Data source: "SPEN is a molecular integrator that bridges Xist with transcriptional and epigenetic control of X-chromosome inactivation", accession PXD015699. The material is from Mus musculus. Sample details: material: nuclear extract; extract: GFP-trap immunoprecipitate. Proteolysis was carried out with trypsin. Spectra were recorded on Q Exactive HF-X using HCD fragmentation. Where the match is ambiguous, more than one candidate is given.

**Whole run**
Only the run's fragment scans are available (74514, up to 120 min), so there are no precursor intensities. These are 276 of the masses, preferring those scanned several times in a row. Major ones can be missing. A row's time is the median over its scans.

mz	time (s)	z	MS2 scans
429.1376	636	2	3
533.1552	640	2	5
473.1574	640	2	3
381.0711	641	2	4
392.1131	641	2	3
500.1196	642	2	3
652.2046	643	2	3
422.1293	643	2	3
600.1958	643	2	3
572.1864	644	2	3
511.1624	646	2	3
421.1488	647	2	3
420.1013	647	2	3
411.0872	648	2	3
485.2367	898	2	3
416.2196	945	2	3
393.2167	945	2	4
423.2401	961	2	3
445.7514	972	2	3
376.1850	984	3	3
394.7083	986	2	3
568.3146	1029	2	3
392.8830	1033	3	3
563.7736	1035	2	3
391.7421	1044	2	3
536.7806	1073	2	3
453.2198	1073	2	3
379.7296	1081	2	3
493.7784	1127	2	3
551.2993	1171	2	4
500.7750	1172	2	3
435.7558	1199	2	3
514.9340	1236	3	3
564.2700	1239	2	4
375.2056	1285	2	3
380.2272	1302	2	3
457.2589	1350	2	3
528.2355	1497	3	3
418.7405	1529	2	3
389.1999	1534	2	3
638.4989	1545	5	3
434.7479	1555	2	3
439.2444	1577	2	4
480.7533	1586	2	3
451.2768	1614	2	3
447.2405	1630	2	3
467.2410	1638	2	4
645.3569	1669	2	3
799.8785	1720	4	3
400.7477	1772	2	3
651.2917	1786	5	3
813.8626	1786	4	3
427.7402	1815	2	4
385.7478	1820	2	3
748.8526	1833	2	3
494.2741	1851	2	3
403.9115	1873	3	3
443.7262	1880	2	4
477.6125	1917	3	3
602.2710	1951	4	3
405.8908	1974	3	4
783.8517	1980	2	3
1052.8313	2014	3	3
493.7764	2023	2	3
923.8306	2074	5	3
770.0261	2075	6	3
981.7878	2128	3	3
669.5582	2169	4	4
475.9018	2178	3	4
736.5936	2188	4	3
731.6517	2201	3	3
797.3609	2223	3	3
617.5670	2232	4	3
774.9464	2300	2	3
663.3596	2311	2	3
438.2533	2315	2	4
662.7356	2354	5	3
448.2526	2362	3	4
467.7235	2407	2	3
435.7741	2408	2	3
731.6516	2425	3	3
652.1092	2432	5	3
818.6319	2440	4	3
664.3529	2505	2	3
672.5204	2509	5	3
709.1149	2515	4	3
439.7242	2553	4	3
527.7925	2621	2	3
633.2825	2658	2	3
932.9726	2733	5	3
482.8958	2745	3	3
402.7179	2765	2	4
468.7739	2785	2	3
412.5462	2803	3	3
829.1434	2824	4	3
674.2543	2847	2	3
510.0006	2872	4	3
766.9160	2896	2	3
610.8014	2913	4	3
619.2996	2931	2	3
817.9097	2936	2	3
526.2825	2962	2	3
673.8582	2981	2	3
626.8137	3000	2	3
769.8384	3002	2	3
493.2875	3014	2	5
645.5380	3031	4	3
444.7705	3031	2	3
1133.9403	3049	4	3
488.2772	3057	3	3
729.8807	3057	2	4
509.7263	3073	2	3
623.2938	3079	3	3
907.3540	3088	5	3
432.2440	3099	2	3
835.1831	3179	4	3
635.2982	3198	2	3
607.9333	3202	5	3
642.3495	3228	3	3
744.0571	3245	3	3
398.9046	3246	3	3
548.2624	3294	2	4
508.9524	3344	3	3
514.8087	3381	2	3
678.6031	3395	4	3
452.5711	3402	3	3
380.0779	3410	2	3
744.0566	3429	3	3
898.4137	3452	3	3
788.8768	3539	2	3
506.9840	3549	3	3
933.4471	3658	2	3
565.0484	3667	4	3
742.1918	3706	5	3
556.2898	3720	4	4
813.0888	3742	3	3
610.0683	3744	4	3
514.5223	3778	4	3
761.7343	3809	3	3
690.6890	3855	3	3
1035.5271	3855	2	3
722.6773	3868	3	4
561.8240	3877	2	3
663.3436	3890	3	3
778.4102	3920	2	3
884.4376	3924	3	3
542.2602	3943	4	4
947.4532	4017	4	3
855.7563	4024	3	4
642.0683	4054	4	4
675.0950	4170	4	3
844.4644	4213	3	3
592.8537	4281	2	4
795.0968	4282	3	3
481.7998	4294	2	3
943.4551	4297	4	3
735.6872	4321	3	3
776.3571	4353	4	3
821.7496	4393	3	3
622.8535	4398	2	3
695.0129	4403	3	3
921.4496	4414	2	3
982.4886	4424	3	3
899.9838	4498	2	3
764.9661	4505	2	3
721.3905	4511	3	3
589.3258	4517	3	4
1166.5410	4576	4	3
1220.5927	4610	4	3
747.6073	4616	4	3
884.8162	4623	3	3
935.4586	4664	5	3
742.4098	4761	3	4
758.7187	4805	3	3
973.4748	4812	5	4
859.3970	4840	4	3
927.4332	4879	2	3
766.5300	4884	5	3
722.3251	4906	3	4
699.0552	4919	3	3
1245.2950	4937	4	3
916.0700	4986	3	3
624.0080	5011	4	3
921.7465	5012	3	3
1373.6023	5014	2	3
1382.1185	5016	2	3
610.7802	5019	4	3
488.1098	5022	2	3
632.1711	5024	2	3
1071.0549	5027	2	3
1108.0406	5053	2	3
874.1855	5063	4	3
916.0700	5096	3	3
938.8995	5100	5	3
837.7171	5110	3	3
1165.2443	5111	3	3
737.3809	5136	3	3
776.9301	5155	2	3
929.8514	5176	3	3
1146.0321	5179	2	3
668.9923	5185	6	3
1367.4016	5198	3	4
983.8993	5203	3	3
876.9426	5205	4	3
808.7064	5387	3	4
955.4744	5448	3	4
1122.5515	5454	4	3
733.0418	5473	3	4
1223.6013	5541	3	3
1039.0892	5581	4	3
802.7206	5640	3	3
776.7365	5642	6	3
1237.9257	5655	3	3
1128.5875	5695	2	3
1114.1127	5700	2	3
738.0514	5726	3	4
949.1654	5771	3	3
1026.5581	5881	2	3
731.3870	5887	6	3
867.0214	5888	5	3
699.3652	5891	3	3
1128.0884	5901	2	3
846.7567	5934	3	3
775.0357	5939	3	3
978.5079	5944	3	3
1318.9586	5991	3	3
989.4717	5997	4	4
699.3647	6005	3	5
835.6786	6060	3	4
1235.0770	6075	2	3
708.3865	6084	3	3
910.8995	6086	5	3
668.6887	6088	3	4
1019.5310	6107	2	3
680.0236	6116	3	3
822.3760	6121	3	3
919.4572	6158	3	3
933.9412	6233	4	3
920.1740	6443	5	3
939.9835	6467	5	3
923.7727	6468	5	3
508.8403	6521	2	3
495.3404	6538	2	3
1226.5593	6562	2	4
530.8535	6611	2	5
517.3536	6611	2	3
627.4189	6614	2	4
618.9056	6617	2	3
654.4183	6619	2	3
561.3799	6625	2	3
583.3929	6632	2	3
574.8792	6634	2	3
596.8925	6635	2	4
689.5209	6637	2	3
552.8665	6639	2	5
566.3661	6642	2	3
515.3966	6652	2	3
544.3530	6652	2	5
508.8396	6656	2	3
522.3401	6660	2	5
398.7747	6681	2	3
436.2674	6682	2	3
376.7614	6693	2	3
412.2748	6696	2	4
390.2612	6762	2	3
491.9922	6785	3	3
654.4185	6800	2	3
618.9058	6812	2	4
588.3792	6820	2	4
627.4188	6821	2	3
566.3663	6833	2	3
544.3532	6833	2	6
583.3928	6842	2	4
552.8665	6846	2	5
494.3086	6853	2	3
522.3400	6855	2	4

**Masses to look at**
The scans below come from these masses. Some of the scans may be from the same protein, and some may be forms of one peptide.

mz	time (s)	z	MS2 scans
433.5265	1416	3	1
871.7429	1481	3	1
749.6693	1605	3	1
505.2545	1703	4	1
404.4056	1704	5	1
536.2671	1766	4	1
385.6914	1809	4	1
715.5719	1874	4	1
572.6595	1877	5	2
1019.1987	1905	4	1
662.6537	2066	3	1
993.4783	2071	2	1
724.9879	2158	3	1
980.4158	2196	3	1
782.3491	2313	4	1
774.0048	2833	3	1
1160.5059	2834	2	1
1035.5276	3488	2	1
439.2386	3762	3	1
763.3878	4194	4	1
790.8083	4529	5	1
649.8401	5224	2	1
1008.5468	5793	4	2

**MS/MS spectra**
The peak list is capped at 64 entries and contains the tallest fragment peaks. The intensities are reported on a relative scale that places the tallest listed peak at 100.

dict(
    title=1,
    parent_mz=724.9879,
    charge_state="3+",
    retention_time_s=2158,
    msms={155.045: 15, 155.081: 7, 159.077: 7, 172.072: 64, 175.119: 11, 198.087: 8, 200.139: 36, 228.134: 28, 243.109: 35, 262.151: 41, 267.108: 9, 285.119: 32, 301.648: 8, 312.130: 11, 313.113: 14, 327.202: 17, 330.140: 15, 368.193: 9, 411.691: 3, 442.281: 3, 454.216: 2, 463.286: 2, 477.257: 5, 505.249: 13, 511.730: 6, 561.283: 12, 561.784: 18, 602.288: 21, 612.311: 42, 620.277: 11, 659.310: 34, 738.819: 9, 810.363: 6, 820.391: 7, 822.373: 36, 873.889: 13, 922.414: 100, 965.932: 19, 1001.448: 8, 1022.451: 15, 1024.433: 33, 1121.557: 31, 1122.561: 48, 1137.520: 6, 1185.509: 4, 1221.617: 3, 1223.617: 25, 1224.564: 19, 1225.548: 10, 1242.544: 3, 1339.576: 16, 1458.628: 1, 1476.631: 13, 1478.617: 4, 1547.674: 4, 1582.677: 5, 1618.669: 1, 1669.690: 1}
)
Shortlist:
1. GNASPGAAAHDSISDYGPQDSR (almost certain)
Annotation: b2-NH3 (155.05), int. PG (155.08), int. AS (159.08), b2 (172.07), y1 (175.12), b3 (243.11), y2 (262.15), y5 2+ (301.65), b4-H2O (312.13), b4-NH3 (313.11), b4 (330.14), int. PGAAA (368.19), y7 2+ (411.69), int. PGAAAH (505.25), y5 (602.29), y6 (659.31), y13 2+ (738.82), y7 (822.37), y17 2+ (873.89), y18 2+ (922.41), y19 2+ (965.93), y20 2+ (1001.45), y9 (1024.43), y10 (1137.52), y12 (1339.58), y13-H2O (1458.63), y13 (1476.63), y14 (1547.67)

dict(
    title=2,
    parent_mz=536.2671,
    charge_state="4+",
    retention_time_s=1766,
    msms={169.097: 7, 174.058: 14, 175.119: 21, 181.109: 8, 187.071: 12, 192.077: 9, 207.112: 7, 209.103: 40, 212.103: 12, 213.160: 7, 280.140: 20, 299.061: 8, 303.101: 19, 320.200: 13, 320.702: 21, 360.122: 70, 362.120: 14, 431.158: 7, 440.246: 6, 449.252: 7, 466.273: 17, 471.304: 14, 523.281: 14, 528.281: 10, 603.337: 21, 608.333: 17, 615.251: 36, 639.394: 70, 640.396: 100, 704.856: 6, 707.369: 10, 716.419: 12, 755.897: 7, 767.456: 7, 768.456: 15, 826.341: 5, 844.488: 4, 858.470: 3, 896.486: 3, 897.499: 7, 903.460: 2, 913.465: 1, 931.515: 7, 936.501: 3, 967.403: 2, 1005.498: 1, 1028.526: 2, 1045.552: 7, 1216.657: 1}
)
Shortlist:
1. AHAYGDPNTGLNSQLHYKR (almost certain)
Annotation: y1 (175.12), a2 (181.11), b2 (209.10), b3 (280.14), y3-NH3 (449.25), y3 (466.27), y8 2+ (523.28), y4 (603.34), y10 2+ (608.33), b6 (615.25), y12-NH3 2+ (707.37), y5 (716.42), y13-NH3 2+ (755.90), b8 (826.34), y6 (844.49), y7 (931.52), y8-NH3 (1028.53), y8 (1045.55)

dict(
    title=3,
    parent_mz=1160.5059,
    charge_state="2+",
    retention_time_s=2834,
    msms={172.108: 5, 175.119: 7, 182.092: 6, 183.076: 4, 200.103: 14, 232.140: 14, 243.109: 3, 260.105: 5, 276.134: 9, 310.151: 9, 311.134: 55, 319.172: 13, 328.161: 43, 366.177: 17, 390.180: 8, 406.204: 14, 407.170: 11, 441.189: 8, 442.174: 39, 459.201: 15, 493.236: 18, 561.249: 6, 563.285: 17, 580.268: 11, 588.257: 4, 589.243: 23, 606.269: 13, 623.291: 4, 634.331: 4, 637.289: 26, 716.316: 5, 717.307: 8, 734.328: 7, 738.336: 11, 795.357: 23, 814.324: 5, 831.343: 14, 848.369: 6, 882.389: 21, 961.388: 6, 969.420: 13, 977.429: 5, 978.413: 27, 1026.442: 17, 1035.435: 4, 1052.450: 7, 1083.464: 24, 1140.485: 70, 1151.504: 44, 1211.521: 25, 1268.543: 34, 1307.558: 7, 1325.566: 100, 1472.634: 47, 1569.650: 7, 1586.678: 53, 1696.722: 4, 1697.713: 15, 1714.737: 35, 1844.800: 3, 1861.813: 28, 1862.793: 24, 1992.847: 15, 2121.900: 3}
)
Shortlist:
1. QAQMFQNFGGAGGGSSGTGSSSSGR (almost certain)
Annotation: a2 (172.11), y1 (175.12), b2-H2O (182.09), b2-NH3 (183.08), b2 (200.10), y2 (232.14), int. QN (243.11), int. QM (260.11), int. FQ (276.13), b3-H2O (310.15), b3-NH3 (311.13), y3 (319.17), b3 (328.16), y4 (406.20), b4-H2O (441.19), b4-NH3 (442.17), b4 (459.20), y5 (493.24), y6 (580.27), b5-H2O (588.26), b5-NH3 (589.24), b5 (606.27), y7 (637.29), b6-H2O (716.32), b6-NH3 (717.31), b6 (734.33), y8 (738.34), y9 (795.36), b7-NH3 (831.34), b7 (848.37), y10 (882.39), y11 (969.42), b8-H2O (977.43), b8-NH3 (978.41), y12 (1026.44), b9-NH3 (1035.44), b9 (1052.45), y13 (1083.46), y14 (1140.49), prec-H2O 2+ (1151.50), y15 (1211.52), y16 (1268.54), y17-H2O (1307.56), y17 (1325.57), y18 (1472.63), y19-NH3 (1569.65), y19 (1586.68), y20-H2O (1696.72), y20-NH3 (1697.71), y20 (1714.74), y21 (1861.81), y22 (1992.85)

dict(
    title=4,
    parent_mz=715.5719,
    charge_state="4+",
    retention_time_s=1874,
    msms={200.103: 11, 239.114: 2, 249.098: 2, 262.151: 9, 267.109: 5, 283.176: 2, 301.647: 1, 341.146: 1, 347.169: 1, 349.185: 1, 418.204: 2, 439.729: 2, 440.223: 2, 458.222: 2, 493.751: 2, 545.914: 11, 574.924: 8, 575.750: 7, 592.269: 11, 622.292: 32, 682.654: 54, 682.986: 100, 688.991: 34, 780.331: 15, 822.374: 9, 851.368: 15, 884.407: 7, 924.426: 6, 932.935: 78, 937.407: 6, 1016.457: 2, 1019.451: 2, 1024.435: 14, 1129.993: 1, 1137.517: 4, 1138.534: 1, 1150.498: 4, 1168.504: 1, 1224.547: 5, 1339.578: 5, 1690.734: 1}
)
Compared with scan 1, this peptide measures about 686.32 Da heavier. Shared peaks include scan 1's y2, y5 2+, y7, y9, y10 and y12. Moved by the same mass: that scan's b4 to 1016.46 (b9 here).
Shortlist:
1. HETYRGNASPGAAAHDSISDYGPQDSR (highly likely)
Annotation: a2 (239.11), b2-H2O (249.10), y2 (262.15), b2 (267.11), y5 2+ (301.65), b16 3+ (545.91), b17 3+ (574.92), y7 (822.37), y8 (937.41), b9 (1016.46), b20 2+ (1019.45), y9 (1024.44), y10 (1137.52), y11 (1224.55), y12 (1339.58)

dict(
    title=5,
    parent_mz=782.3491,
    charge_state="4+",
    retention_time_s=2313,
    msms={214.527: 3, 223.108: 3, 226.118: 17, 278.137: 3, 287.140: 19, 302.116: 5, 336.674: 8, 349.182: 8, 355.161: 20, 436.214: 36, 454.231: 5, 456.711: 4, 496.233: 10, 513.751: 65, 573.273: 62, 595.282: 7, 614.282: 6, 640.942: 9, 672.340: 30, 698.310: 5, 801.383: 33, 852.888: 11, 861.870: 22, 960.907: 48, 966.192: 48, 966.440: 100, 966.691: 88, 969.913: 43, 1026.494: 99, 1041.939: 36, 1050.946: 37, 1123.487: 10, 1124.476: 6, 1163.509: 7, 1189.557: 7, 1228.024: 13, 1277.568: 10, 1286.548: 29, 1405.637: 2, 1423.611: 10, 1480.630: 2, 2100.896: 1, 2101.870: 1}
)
Shortlist:
1. [Acetyl]-MQSFREQSSYHGNQQSYPQEVHSSSR (almost certain)
Annotation: int. PQ (226.12), y5-H2O 2+ (278.14), y5 2+ (287.14), b2 (302.12), y6 2+ (336.67), y3 (349.18), int. PQE (355.16), y4 (436.21), int. PQEV (454.23), y8-NH3 2+ (456.71), y9 2+ (513.75), y5 (573.27), y10 2+ (595.28), y16 3+ (614.28), y6 (672.34), y7 (801.38), b14 2+ (861.87), b16-NH3 2+ (960.91), y9 (1026.49), b17-H2O 2+ (1041.94), b17 2+ (1050.95), b9 (1123.49), b19 2+ (1163.51), y10 (1189.56), b20 2+ (1228.02), b21 2+ (1277.57), b10 (1286.55), b11 (1423.61), b12 (1480.63), b17 (2100.90)

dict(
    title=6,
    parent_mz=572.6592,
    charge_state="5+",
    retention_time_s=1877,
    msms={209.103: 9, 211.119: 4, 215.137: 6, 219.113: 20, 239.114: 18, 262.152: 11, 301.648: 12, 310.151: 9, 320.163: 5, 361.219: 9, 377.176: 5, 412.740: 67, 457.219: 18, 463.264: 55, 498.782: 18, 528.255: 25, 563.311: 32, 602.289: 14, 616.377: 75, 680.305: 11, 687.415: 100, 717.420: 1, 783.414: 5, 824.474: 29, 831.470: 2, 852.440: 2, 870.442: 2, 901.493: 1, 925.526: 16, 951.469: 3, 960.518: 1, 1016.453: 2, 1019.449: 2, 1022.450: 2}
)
The same neutral mass as scan 4, at another charge and at about the same time. The peaks in common include that scan's b9, b20 2+, y2 and y5 2+.
Shortlist:
1. HETYRGNASPGAAAHDSISDYGPQDSR (about even)
Annotation: a2 (239.11), y2 (262.15), y5 2+ (301.65), y3 (377.18), y5 (602.29), b9 (1016.45), b20 2+ (1019.45)
Likely co-fragmented peptide: FATHAAALSVR/2 at m/z 572.32, with b2 (219.11), y3 (361.22), b4 (457.22), b5 (528.26), y6 (616.38), y7 (687.42), b8 (783.41), y8 (824.47), b9 (870.44), y9 (925.53)

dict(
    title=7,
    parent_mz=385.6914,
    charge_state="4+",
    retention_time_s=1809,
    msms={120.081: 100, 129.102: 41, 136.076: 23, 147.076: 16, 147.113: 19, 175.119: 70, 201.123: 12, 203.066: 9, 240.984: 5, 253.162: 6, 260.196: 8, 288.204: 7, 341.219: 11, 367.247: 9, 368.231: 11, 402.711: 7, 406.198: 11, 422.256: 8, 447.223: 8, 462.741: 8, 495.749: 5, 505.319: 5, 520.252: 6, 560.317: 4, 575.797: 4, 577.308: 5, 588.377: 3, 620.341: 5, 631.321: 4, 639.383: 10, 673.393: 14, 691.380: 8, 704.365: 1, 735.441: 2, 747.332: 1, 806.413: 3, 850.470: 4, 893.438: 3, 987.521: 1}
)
Shortlist:
1. SSSQYHDFAEKLK (almost certain)
Annotation: Imm-F (120.08), y1-H2O (129.10), Imm-Y (136.08), a2 (147.08), y1 (147.11), y2 (260.20), y9 2+ (575.80), y5 (588.38), y10-NH3 2+ (631.32), y6 (735.44), y7 (850.47), y8 (987.52)

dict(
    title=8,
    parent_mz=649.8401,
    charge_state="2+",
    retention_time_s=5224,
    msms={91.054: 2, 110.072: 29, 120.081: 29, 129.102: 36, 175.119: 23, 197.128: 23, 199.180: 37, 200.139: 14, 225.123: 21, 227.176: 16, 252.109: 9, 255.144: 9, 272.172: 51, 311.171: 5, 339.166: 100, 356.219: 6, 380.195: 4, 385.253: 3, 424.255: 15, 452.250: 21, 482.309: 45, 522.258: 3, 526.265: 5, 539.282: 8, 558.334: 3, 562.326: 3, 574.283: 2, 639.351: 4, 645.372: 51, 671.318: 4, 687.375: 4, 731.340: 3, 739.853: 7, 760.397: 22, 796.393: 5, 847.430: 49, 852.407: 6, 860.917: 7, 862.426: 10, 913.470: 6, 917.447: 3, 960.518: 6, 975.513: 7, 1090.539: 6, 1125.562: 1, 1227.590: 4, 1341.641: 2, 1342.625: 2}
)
Shortlist:
1. [Gln->pyro-Glu]-QINLSDYPIPR (almost certain)
Annotation: y1 (175.12), a2 (197.13), b2 (225.12), y2-NH3 (255.14), y2 (272.17), a3 (311.17), b3 (339.17), y3 (385.25), a4 (424.26), b4 (452.25), y4 (482.31), b5-NH3 (522.26), b5 (539.28), y5 (645.37), y6 (760.40), y7 (847.43), y8 (960.52)

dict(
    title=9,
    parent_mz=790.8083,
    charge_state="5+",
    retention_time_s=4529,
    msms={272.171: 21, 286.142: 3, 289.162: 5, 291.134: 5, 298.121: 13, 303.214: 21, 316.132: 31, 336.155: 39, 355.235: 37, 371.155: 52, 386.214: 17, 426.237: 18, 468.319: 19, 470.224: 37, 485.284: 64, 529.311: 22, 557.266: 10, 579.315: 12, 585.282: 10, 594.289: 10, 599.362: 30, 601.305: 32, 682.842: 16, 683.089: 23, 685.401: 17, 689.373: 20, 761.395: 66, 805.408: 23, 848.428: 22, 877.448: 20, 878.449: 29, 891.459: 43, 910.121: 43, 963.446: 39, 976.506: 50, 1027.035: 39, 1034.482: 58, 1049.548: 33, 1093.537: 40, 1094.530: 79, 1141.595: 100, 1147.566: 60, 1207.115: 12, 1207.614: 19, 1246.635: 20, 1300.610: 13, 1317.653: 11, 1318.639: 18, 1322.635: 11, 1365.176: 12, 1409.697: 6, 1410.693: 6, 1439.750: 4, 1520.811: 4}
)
Shortlist:
1. ILQLMPQLSPTPSMMPSPNSHAAGFKGFGLEGVPEKR (highly likely)
Annotation: int. SPT (286.14), int. PSM-H2O (298.12), y2 (303.21), int. PSM (316.13), b3 (355.24), int. PQLS (426.24), b4 (468.32), y4 (529.31), b5 (599.36), y6 (685.40), y22 3+ (761.40), y26 3+ (910.12), y20 2+ (1049.55), y22 2+ (1141.60), y23 2+ (1207.12), y23 2+ iso1 (1207.61), b25 2+ (1317.65)
Likely co-fragmented peptide: TAYVLADVMDDQLK/2 at m/z 791.40, with b3 (336.16), y8 (963.45), y9 (1034.48), y10 (1147.57), y11 (1246.64), y12 (1409.70)

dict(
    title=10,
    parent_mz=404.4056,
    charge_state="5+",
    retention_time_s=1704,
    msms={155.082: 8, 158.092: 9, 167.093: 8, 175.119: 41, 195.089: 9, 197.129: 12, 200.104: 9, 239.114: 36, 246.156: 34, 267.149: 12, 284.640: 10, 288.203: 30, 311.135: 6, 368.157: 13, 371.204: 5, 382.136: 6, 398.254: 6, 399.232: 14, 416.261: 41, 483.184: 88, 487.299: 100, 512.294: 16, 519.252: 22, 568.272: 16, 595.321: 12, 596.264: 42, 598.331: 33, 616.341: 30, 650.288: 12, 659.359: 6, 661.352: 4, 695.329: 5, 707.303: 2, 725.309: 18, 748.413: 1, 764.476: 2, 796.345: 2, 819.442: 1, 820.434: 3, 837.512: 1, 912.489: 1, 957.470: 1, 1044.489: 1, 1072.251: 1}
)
Shortlist:
1. QIVRDPGAHSLGHMGTDAR (highly likely)
Annotation: y1-NH3 (158.09), y1 (175.12), y2 (246.16), int. VRD (371.20), y5 (519.25), b5-NH3 (595.32), y6 (650.29), b7-H2O (748.41), b8-H2O (819.44), b8-NH3 (820.43), y10 (1044.49)
Likely co-fragmented peptide: THEDIEAQIR/3 at m/z 404.54, with b2 (239.11), y2 (288.20), b3 (368.16), y3 (416.26), b4 (483.18), y4 (487.30), b5 (596.26), y5 (616.34), b6 (725.31), b7 (796.35)

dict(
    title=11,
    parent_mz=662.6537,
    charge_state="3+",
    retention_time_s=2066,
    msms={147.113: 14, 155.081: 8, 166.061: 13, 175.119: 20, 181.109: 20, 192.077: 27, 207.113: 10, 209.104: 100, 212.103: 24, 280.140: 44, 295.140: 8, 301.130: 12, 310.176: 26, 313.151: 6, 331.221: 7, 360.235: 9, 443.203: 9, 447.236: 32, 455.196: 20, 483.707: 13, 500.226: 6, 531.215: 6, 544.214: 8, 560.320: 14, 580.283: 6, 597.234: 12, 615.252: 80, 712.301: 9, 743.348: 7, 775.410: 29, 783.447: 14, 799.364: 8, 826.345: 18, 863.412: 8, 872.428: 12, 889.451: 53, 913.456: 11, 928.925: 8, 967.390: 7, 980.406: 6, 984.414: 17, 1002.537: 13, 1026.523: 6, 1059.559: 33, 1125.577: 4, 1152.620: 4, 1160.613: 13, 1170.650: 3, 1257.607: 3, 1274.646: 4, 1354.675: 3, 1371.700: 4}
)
Against scan 2, the neutral mass is about 156.10 Da lighter. The peaks in common include that scan's b2, b3, b6 and b8. Moved by the same mass: scan 2's y3 to 310.18 (y2 here), y4 to 447.24 (y3 here), y5 to 560.32 (y4 here), y7 to 775.41 (y6 here), y8 to 889.45 (y7 here).
Shortlist:
1. AHAYGDPNTGLNSQLHYK (almost certain)
Annotation: y1 (147.11), a2 (181.11), b2 (209.10), int. PN (212.10), b3 (280.14), int. PNT-H2O (295.14), int. HY (301.13), y2 (310.18), int. PNT (313.15), b4 (443.20), y3 (447.24), b9-H2O 2+ (455.20), b10-H2O 2+ (483.71), b5 (500.23), y4 (560.32), b6 (615.25), b7 (712.30), y6 (775.41), b8 (826.35), y7-NH3 (872.43), y7 (889.45), b10-NH3 (967.39), b10 (984.41), y8 (1002.54), y9 (1059.56), y10 (1160.61), y11 (1274.65), y12-NH3 (1354.68), y12 (1371.70)

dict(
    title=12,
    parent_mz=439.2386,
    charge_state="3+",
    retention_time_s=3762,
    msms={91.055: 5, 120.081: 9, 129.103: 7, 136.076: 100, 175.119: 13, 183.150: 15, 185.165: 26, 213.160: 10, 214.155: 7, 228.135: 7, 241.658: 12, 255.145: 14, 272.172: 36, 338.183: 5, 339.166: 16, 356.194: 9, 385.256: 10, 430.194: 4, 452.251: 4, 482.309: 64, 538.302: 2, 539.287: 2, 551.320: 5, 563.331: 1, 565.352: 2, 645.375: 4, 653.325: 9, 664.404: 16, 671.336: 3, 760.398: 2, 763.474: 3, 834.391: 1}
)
Relative to scan 8, this peptide measures about 17.03 Da heavier. Recurring here: scan 8's y1, y2, y3, y4, y5 and y6. Moved by the same mass: scan 8's b3 to 356.19.
Shortlist:
1. QINLSDYPIPR (almost certain)
Annotation: Imm-Y (136.08), y1 (175.12), a2 (214.16), int. IN (228.14), y4 2+ (241.66), y2-NH3 (255.15), y2 (272.17), b3-H2O (338.18), b3-NH3 (339.17), b3 (356.19), y3 (385.26), int. NLSD (430.19), b4-NH3 (452.25), y4 (482.31), b5-H2O (538.30), b5-NH3 (539.29), y5 (645.38), b6-H2O (653.33), b6 (671.34), y6 (760.40)

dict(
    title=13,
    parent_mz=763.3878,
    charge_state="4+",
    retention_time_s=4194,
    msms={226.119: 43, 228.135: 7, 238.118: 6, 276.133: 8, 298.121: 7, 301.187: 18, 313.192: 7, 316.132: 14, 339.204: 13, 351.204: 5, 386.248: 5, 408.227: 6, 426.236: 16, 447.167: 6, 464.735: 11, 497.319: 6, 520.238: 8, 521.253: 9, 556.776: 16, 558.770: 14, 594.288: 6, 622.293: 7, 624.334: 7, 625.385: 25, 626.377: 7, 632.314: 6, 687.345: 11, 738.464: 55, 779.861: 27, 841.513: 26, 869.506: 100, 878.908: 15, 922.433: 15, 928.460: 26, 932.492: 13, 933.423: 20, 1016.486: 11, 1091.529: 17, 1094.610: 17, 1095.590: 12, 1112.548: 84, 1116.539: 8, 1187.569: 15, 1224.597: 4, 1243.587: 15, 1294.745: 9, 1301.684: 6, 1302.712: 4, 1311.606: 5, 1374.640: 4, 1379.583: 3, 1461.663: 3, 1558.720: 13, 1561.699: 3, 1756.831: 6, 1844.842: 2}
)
Shortlist:
1. NRILQLMPQLSPTPSMMPSPNSHAAGFK (almost certain)
Annotation: int. PQ (226.12), int. AGF (276.13), int. PSM-H2O (298.12), b5 2+ (313.19), int. PSM (316.13), int. PQL (339.20), y3 (351.20), int. PQLS (426.24), y9 2+ (464.74), b4 (497.32), y15 3+ (520.24), y11 2+ (556.78), y12 2+ (622.29), int. PQLSPT (624.33), b5 (625.39), b6 (738.46), y15 2+ (779.86), a7 (841.51), b7 (869.51), y17 2+ (878.91), y18 2+ (922.43), y9 (928.46), y21 2+ (1091.53), b9 (1094.61), y11 (1112.55), y12 (1243.59), b11 (1294.75), y13 (1374.64), y14 (1461.66), y15 (1558.72), y17 (1756.83)

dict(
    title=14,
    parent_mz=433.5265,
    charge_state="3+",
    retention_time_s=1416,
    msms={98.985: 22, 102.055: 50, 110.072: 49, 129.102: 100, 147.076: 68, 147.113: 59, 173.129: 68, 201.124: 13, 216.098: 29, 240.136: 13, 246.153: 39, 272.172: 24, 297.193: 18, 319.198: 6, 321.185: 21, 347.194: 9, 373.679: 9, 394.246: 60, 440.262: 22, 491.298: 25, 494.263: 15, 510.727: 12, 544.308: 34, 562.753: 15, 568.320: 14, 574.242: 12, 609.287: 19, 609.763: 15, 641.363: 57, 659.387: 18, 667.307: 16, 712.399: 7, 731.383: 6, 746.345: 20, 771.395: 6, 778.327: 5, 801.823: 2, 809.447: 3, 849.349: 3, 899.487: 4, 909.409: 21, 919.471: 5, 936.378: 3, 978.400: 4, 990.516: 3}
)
Compared with scan 7, the neutral mass is about 241.18 Da lighter. The peaks in common include scan 7's y1. Moved by the same mass: that scan's y5 to 347.19 (y3 here), y6 to 494.26 (y4 here), y7 to 609.29 (y5 here), y8 to 746.35 (y6 here).
Shortlist:
1. SSSQYHDFAEK (almost certain)
Annotation: Imm-E (102.06), Imm-H (110.07), y1-H2O (129.10), a2 (147.08), y1 (147.11), y3 (347.19), y6 2+ (373.68), y4 (494.26), y8-NH3 2+ (510.73), y9 2+ (562.75), y5 (609.29), y6 (746.35), y7 (909.41)
Likely co-fragmented peptide: KPAPPPAPPQATK/3 at m/z 433.92, with b3 (297.19), y3 (319.20), b4 (394.25), b5 (491.30), y5 (544.31), y6 (641.36), b7 (659.39), y7 (712.40), y8 (809.45)

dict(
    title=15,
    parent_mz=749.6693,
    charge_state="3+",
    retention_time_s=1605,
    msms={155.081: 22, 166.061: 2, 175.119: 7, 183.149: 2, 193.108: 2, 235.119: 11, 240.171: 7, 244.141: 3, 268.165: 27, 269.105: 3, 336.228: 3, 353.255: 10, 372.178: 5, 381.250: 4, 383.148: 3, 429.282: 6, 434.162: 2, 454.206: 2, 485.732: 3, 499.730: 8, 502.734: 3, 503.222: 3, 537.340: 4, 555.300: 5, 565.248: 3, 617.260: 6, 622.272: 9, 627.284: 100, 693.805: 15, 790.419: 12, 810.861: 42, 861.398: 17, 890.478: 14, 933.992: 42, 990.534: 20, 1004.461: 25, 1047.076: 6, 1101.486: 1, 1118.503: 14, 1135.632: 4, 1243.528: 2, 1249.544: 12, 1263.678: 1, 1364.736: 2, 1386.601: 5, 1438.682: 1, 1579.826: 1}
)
Shortlist:
1. SRGPGGDPHHMNPHMTFSER (highly likely)
Annotation: y1 (175.12), int. PH (235.12), b2 (244.14), int. HM (269.11), int. PHH (372.18), int. HMN (383.15), y7 2+ (454.21), b10 2+ (499.73), y8 2+ (502.73), b11 2+ (565.25), int. PHHMN (617.26), b12 2+ (622.27), b7 (627.28), y11 2+ (693.81), y13 2+ (810.86), b9 (861.40), y8 (1004.46), y9-NH3 (1101.49), y9 (1118.50), b12 (1243.53), y10 (1249.54), y11 (1386.60)
Likely co-fragmented peptide: GPLLSTVSQTQGHNAAQKGPKK/3 at m/z 749.75, with b2 (155.08), b3 (268.17), b4 (381.25), y4 (429.28), y11 (1135.63), y13 (1364.74), y15 (1579.83)

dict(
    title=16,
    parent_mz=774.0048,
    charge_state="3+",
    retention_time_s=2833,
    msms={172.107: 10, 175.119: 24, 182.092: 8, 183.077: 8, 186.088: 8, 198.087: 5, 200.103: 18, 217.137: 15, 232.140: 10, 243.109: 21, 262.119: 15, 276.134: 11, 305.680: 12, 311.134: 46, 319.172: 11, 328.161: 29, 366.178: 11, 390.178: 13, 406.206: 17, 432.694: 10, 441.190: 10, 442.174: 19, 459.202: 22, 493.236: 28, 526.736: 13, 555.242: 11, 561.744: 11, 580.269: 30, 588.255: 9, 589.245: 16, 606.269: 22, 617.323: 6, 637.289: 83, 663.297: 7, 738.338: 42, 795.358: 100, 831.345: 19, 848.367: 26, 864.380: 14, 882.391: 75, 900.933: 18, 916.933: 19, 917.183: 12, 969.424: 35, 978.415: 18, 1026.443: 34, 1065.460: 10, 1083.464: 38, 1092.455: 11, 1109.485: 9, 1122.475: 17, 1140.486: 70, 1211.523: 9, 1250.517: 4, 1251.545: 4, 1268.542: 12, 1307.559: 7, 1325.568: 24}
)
Same neutral mass as scan 3, at another charge and at about the same time. Shared peaks include that scan's y10, y11, y12, y13, y14, y15, y16 and y17.
Shortlist:
1. QAQMFQNFGGAGGGSSGTGSSSSGR (almost certain)
Annotation: a2 (172.11), y1 (175.12), b2-H2O (182.09), b2-NH3 (183.08), int. GGA (186.09), b2 (200.10), y2 (232.14), int. QN (243.11), int. NF (262.12), int. FQ (276.13), b3-NH3 (311.13), y3 (319.17), b3 (328.16), int. FQN (390.18), y4 (406.21), y10-H2O 2+ (432.69), b4-H2O (441.19), b4-NH3 (442.17), b4 (459.20), y5 (493.24), y14-H2O 2+ (561.74), y6 (580.27), b5-H2O (588.26), b5-NH3 (589.25), b5 (606.27), y7 (637.29), y8 (738.34), y9 (795.36), b7-NH3 (831.35), b7 (848.37), y10-H2O (864.38), y10 (882.39), y11 (969.42), b8-NH3 (978.42), y12 (1026.44), y13-H2O (1065.46), y13 (1083.46), b10-NH3 (1092.46), b10 (1109.49), y14-H2O (1122.48), y14 (1140.49), y15 (1211.52), y16 (1268.54), y17-H2O (1307.56), y17 (1325.57)

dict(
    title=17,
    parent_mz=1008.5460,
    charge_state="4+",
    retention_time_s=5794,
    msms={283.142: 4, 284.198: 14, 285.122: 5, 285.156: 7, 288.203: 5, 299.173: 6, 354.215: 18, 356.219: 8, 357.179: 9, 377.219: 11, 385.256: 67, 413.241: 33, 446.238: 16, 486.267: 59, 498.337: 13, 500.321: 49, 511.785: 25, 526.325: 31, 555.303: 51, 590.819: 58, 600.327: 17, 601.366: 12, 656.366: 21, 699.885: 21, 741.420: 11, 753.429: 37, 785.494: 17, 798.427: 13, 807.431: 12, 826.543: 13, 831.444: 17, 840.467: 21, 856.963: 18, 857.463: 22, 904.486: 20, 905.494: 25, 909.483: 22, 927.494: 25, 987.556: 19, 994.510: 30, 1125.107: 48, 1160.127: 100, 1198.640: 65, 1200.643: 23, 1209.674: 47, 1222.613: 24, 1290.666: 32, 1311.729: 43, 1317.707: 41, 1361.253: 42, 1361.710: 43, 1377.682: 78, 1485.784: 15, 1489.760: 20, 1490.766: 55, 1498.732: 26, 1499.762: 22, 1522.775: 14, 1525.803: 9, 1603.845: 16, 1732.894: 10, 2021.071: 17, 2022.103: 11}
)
Shortlist:
1. RLTDPGLSSLSALSSQVANLPNTVQHMLLSDALTPQKK (highly likely)
Annotation: int. VAN (285.16), int. QVA (299.17), b3-NH3 (354.22), b7 2+ (377.22), b4 (486.27), y4 (500.32), b10-H2O 2+ (511.79), b11-H2O 2+ (555.30), b12-H2O 2+ (590.82), y5 (601.37), b13 2+ (656.37), b14 2+ (699.89), y13 2+ (741.42), b7 (753.43), y7 (785.49), b16-H2O 2+ (798.43), b16 2+ (807.43), b8 (840.47), b17 2+ (856.96), b17 2+ iso1 (857.46), y16 2+ (905.49), b9-H2O (909.48), b9 (927.49), y9 (987.56), y21 2+ (1160.13), b12 (1198.64), y22-H2O 2+ (1200.64), y22 2+ (1209.67), b13 (1311.73), b15 (1485.78), y18 (2021.07)
Likely co-fragmented peptide: GLIEIISNAAEYENIPIR/2 at m/z 1008.04, with b3 (284.20), y2 (288.20), y3 (385.26), b4 (413.24), b5 (526.33), y7 (904.49), y13 (1489.76)

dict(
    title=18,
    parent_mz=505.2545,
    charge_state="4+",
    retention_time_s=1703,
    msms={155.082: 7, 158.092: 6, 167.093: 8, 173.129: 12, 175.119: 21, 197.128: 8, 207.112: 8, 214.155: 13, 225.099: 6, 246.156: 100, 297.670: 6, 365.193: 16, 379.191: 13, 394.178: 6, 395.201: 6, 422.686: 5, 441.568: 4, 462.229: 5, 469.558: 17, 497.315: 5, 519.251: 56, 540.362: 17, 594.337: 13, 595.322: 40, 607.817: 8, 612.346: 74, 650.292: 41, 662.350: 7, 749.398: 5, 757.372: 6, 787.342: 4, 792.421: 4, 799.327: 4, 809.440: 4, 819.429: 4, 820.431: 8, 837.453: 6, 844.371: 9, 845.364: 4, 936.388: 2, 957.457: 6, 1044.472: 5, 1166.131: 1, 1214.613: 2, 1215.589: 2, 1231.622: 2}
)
The same neutral mass as scan 10, in a different charge state and at about the same time. The peaks in common include scan 10's y1, y2, y5 and y6.
Shortlist:
1. QIVRDPGAHSLGHMGTDAR (almost certain)
Annotation: int. PG (155.08), y1-NH3 (158.09), y1 (175.12), a2 (214.16), int. HS (225.10), y2 (246.16), b5-H2O 2+ (297.67), y7 2+ (394.18), int. HSLG (395.20), y8 2+ (422.69), y4 (462.23), y14 3+ (469.56), b4 (497.32), y5 (519.25), b5-H2O (594.34), b5-NH3 (595.32), b12-NH3 2+ (607.82), b5 (612.35), y6 (650.29), b7-NH3 (749.40), y7 (787.34), b8-NH3 (820.43), b8 (837.45), y8 (844.37), y9 (957.46), b12-NH3 (1214.61)

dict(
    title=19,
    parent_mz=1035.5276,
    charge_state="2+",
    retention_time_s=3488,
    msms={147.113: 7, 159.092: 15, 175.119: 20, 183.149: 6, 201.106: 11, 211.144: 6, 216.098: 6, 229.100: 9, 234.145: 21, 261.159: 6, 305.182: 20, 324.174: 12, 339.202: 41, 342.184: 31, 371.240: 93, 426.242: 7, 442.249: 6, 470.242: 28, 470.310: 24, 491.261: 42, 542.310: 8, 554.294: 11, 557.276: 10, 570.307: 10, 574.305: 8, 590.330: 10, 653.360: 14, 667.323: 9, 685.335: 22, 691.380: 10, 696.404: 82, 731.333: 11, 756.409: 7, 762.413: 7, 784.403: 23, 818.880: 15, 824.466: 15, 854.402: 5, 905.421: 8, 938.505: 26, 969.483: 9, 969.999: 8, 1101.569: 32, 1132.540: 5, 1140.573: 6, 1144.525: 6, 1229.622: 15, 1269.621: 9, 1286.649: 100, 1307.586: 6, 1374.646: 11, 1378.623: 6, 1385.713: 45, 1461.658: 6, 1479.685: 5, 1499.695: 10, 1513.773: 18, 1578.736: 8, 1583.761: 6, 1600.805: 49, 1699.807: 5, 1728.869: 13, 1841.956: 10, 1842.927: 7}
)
Shortlist:
1. MPLQSQVGQYNQPEVPVR (almost certain)
Annotation: y1 (175.12), int. PL-CO (183.15), a2 (201.11), int. PL (211.14), int. QS (216.10), b2 (229.10), b3-H2O (324.17), int. PLQ (339.20), b3 (342.18), y3 (371.24), a4 (442.25), b4 (470.24), y4 (470.31), int. PLQSQ (554.29), b5 (557.28), int. PLQSQV (653.36), b6-H2O (667.32), b6 (685.34), y6 (696.40), a7 (756.41), b7 (784.40), y7 (824.47), y8 (938.51), b9 (969.48), y17 2+ (970.00), y9 (1101.57), b10 (1132.54), y10 (1229.62), y11-NH3 (1269.62), y11 (1286.65), b12 (1374.65), y12 (1385.71), y13 (1513.77), y14 (1600.81), b15 (1699.81), y15 (1728.87), y16 (1841.96)
Likely co-fragmented peptide: LFTAHNNMTNYATVWASK/2 at m/z 1035.00, with y1 (147.11), y2 (234.15), b2 (261.16), y3 (305.18), y4 (491.26), b5 (570.31), y5 (590.33), y6 (691.38), y7 (762.41), y10 (1140.57), b10 (1144.53), b11 (1307.59), b12 (1378.62), y13 (1499.70), b14 (1578.74)

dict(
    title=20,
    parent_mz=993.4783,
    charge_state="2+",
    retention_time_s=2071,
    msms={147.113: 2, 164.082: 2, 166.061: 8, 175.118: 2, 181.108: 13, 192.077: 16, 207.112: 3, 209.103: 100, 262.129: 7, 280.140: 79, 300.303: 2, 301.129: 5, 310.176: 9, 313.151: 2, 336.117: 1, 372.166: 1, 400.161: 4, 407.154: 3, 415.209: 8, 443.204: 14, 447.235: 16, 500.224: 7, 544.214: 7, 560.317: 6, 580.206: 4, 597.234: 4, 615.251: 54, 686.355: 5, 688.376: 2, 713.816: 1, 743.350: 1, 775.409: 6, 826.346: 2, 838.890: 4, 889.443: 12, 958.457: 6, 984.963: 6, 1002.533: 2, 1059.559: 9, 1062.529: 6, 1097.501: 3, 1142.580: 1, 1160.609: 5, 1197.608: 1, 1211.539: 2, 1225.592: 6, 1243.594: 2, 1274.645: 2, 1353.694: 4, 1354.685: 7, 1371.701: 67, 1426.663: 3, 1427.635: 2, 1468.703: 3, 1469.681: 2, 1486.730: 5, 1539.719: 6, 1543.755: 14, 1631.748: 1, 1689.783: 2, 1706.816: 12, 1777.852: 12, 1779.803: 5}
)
The same neutral mass as scan 11, in a different charge state and at about the same time. Recurring here: scan 11's y3, y4, y6, y8, y9, y10, y11 and y12.
Shortlist:
1. AHAYGDPNTGLNSQLHYK (almost certain)
Annotation: y1 (147.11), a2 (181.11), b2 (209.10), b3-H2O (262.13), b3 (280.14), int. HY (301.13), y2 (310.18), int. PNT (313.15), int. YGD (336.12), int. HAY (372.17), int. AYGD (407.15), a4 (415.21), b4 (443.20), y3 (447.24), b5 (500.22), y4 (560.32), b6 (615.25), y12 2+ (686.36), y5 (688.38), b14 2+ (713.82), y6 (775.41), b8 (826.35), b16 2+ (838.89), prec-NH3 2+ (984.96), y8 (1002.53), y9 (1059.56), b11 (1097.50), y10 (1160.61), b12 (1211.54), y11 (1274.65), y12-H2O (1353.69), y12-NH3 (1354.69), y12 (1371.70), y13-H2O (1468.70), y13 (1486.73), b15 (1539.72), y14 (1543.76), y15-NH3 (1689.78), y15 (1706.82), y16 (1777.85)

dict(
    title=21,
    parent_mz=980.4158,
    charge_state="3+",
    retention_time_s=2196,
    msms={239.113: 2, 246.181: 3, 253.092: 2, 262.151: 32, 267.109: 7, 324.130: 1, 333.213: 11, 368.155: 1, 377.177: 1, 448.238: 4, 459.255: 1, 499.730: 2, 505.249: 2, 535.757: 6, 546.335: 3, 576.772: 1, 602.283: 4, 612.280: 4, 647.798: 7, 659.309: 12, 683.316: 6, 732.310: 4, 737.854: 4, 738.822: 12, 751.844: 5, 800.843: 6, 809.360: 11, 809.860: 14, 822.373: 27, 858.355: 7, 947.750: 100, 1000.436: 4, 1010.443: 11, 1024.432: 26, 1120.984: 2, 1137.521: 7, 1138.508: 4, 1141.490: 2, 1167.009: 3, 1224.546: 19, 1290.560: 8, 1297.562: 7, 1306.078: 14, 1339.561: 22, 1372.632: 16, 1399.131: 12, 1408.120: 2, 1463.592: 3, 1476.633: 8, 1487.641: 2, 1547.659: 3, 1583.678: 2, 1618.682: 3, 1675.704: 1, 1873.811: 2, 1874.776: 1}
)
Relative to scan 4, this peptide measures about 79.97 Da heavier. Recurring here: that scan's b2, y2, y7, y9, y10, y11 and y12.
Shortlist:
1. HETYRGNAS[Phospho]PGAAAHDSISDYGPQDSR (almost certain)
Annotation: a2 (239.11), int. HD (253.09), y2 (262.15), b2 (267.11), int. AHD (324.13), b3 (368.16), y3 (377.18), b9-H3PO4 2+ (499.73), int. PGAAAH (505.25), b11-H3PO4 2+ (576.77), y5 (602.28), b12-H3PO4 2+ (612.28), b13-H3PO4 2+ (647.80), y6 (659.31), b14-H3PO4 2+ (683.32), b14 2+ (732.31), y13 2+ (738.82), b15-H3PO4 2+ (751.84), b15 2+ (800.84), b16-H3PO4 2+ (809.36), y15 2+ (809.86), y7 (822.37), b16 2+ (858.36), prec-H3PO4 3+ (947.75), b20-H3PO4 2+ (1010.44), y9 (1024.43), y10 (1137.52), y11 (1224.55), b25-H3PO4 2+ (1290.56), y12 (1339.56), b14 (1463.59), y13 (1476.63), y14 (1547.66), y15 (1618.68)

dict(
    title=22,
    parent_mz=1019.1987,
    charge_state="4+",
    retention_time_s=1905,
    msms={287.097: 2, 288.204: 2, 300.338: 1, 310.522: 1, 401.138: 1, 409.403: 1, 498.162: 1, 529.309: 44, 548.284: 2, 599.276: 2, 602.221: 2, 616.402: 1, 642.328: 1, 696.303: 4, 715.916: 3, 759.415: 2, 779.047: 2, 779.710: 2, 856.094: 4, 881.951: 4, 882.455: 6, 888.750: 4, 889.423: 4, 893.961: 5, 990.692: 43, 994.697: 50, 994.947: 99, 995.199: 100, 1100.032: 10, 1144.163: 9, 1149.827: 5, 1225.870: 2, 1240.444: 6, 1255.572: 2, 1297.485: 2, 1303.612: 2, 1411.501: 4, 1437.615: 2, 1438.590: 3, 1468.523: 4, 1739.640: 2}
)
Shortlist:
1. NGDNNSSNHNGEGNGPSSHSAVGPSFTGRTEPSKS[Phospho]PGSLR (more likely than not)
Annotation: b3 (287.10), y2 (288.20), b4 (401.14), b5-NH3 (498.16), y5 (529.31), b6 (602.22), y6 (696.30), y22 3+ (779.05), prec-H3PO4 4+ (994.70), prec-H3PO4 4+ iso1 (994.95), prec-H3PO4 4+ iso2 (995.20), b12 (1240.44), b13 (1297.49), y25 2+ (1303.61), b14 (1411.50), b15 (1468.52), b18 (1739.64)

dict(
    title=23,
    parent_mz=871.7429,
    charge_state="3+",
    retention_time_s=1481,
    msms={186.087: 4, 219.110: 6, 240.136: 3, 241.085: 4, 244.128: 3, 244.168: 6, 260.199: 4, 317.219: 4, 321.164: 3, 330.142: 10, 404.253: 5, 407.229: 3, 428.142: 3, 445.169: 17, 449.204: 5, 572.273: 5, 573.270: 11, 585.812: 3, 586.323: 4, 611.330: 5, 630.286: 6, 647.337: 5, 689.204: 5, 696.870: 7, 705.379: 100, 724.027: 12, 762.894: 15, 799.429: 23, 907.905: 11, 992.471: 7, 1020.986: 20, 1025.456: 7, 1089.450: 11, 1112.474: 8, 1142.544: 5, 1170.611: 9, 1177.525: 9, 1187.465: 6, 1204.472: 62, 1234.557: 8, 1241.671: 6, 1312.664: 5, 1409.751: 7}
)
Shortlist: unassigned

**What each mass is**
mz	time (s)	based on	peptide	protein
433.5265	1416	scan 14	SSSQYHDFAEK	Tcf20
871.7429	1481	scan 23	no label	-
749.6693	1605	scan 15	SRGPGGDPHHMNPHMTFSER	Tcf20
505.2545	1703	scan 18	QIVRDPGAHSLGHMGTDAR	Tcf20
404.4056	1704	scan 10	QIVRDPGAHSLGHMGTDAR	Tcf20
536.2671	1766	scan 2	AHAYGDPNTGLNSQLHYKR	Tcf20
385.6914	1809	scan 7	SSSQYHDFAEKLK	Tcf20
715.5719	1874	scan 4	HETYRGNASPGAAAHDSISDYGPQDSR	Tcf20
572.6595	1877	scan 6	HETYRGNASPGAAAHDSISDYGPQDSR (uncertain)	Tcf20, if the peptide is right
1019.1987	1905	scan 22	NGDNNSSNHNGEGNGPSSHSAVGPSFTGRTEPSKS[Phospho]PGSLR (uncertain)	Tcf20, if the peptide is right
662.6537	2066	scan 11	AHAYGDPNTGLNSQLHYK	Tcf20
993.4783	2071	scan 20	AHAYGDPNTGLNSQLHYK	Tcf20
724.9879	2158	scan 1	GNASPGAAAHDSISDYGPQDSR	Tcf20
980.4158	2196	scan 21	HETYRGNAS[Phospho]PGAAAHDSISDYGPQDSR	Tcf20
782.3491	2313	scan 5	[Acetyl]-MQSFREQSSYHGNQQSYPQEVHSSSR	Tcf20
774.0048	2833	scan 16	QAQMFQNFGGAGGGSSGTGSSSSGR	Tcf20
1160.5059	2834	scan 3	QAQMFQNFGGAGGGSSGTGSSSSGR	Tcf20
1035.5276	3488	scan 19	MPLQSQVGQYNQPEVPVR	Tcf20
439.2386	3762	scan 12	QINLSDYPIPR	Tcf20
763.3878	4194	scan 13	NRILQLMPQLSPTPSMMPSPNSHAAGFK	Tcf20
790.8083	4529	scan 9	ILQLMPQLSPTPSMMPSPNSHAAGFKGFGLEGVPEKR	Tcf20
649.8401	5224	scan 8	[Gln->pyro-Glu]-QINLSDYPIPR	Tcf20
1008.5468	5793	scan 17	RLTDPGLSSLSALSSQVANLPNTVQHMLLSDALTPQKK	Tcf20

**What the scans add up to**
- Scans 1, 2, 3, 4, 5, 7, 8, 9, 10, 11, 12, 13, 14, 15, 16, 17, 18, 19, 20 and 21: 15 peptides of Transcription factor 20 (Tcf20, Q9EPQ8). These scans cover residues 1-26, 34-58, 366-383, 437-512, 862-872, 904-922, 986-1012, 1033-1045, 1051-1070 and 1097-1115 of its 1987 residues. Scans 6 and 22 may belong here too.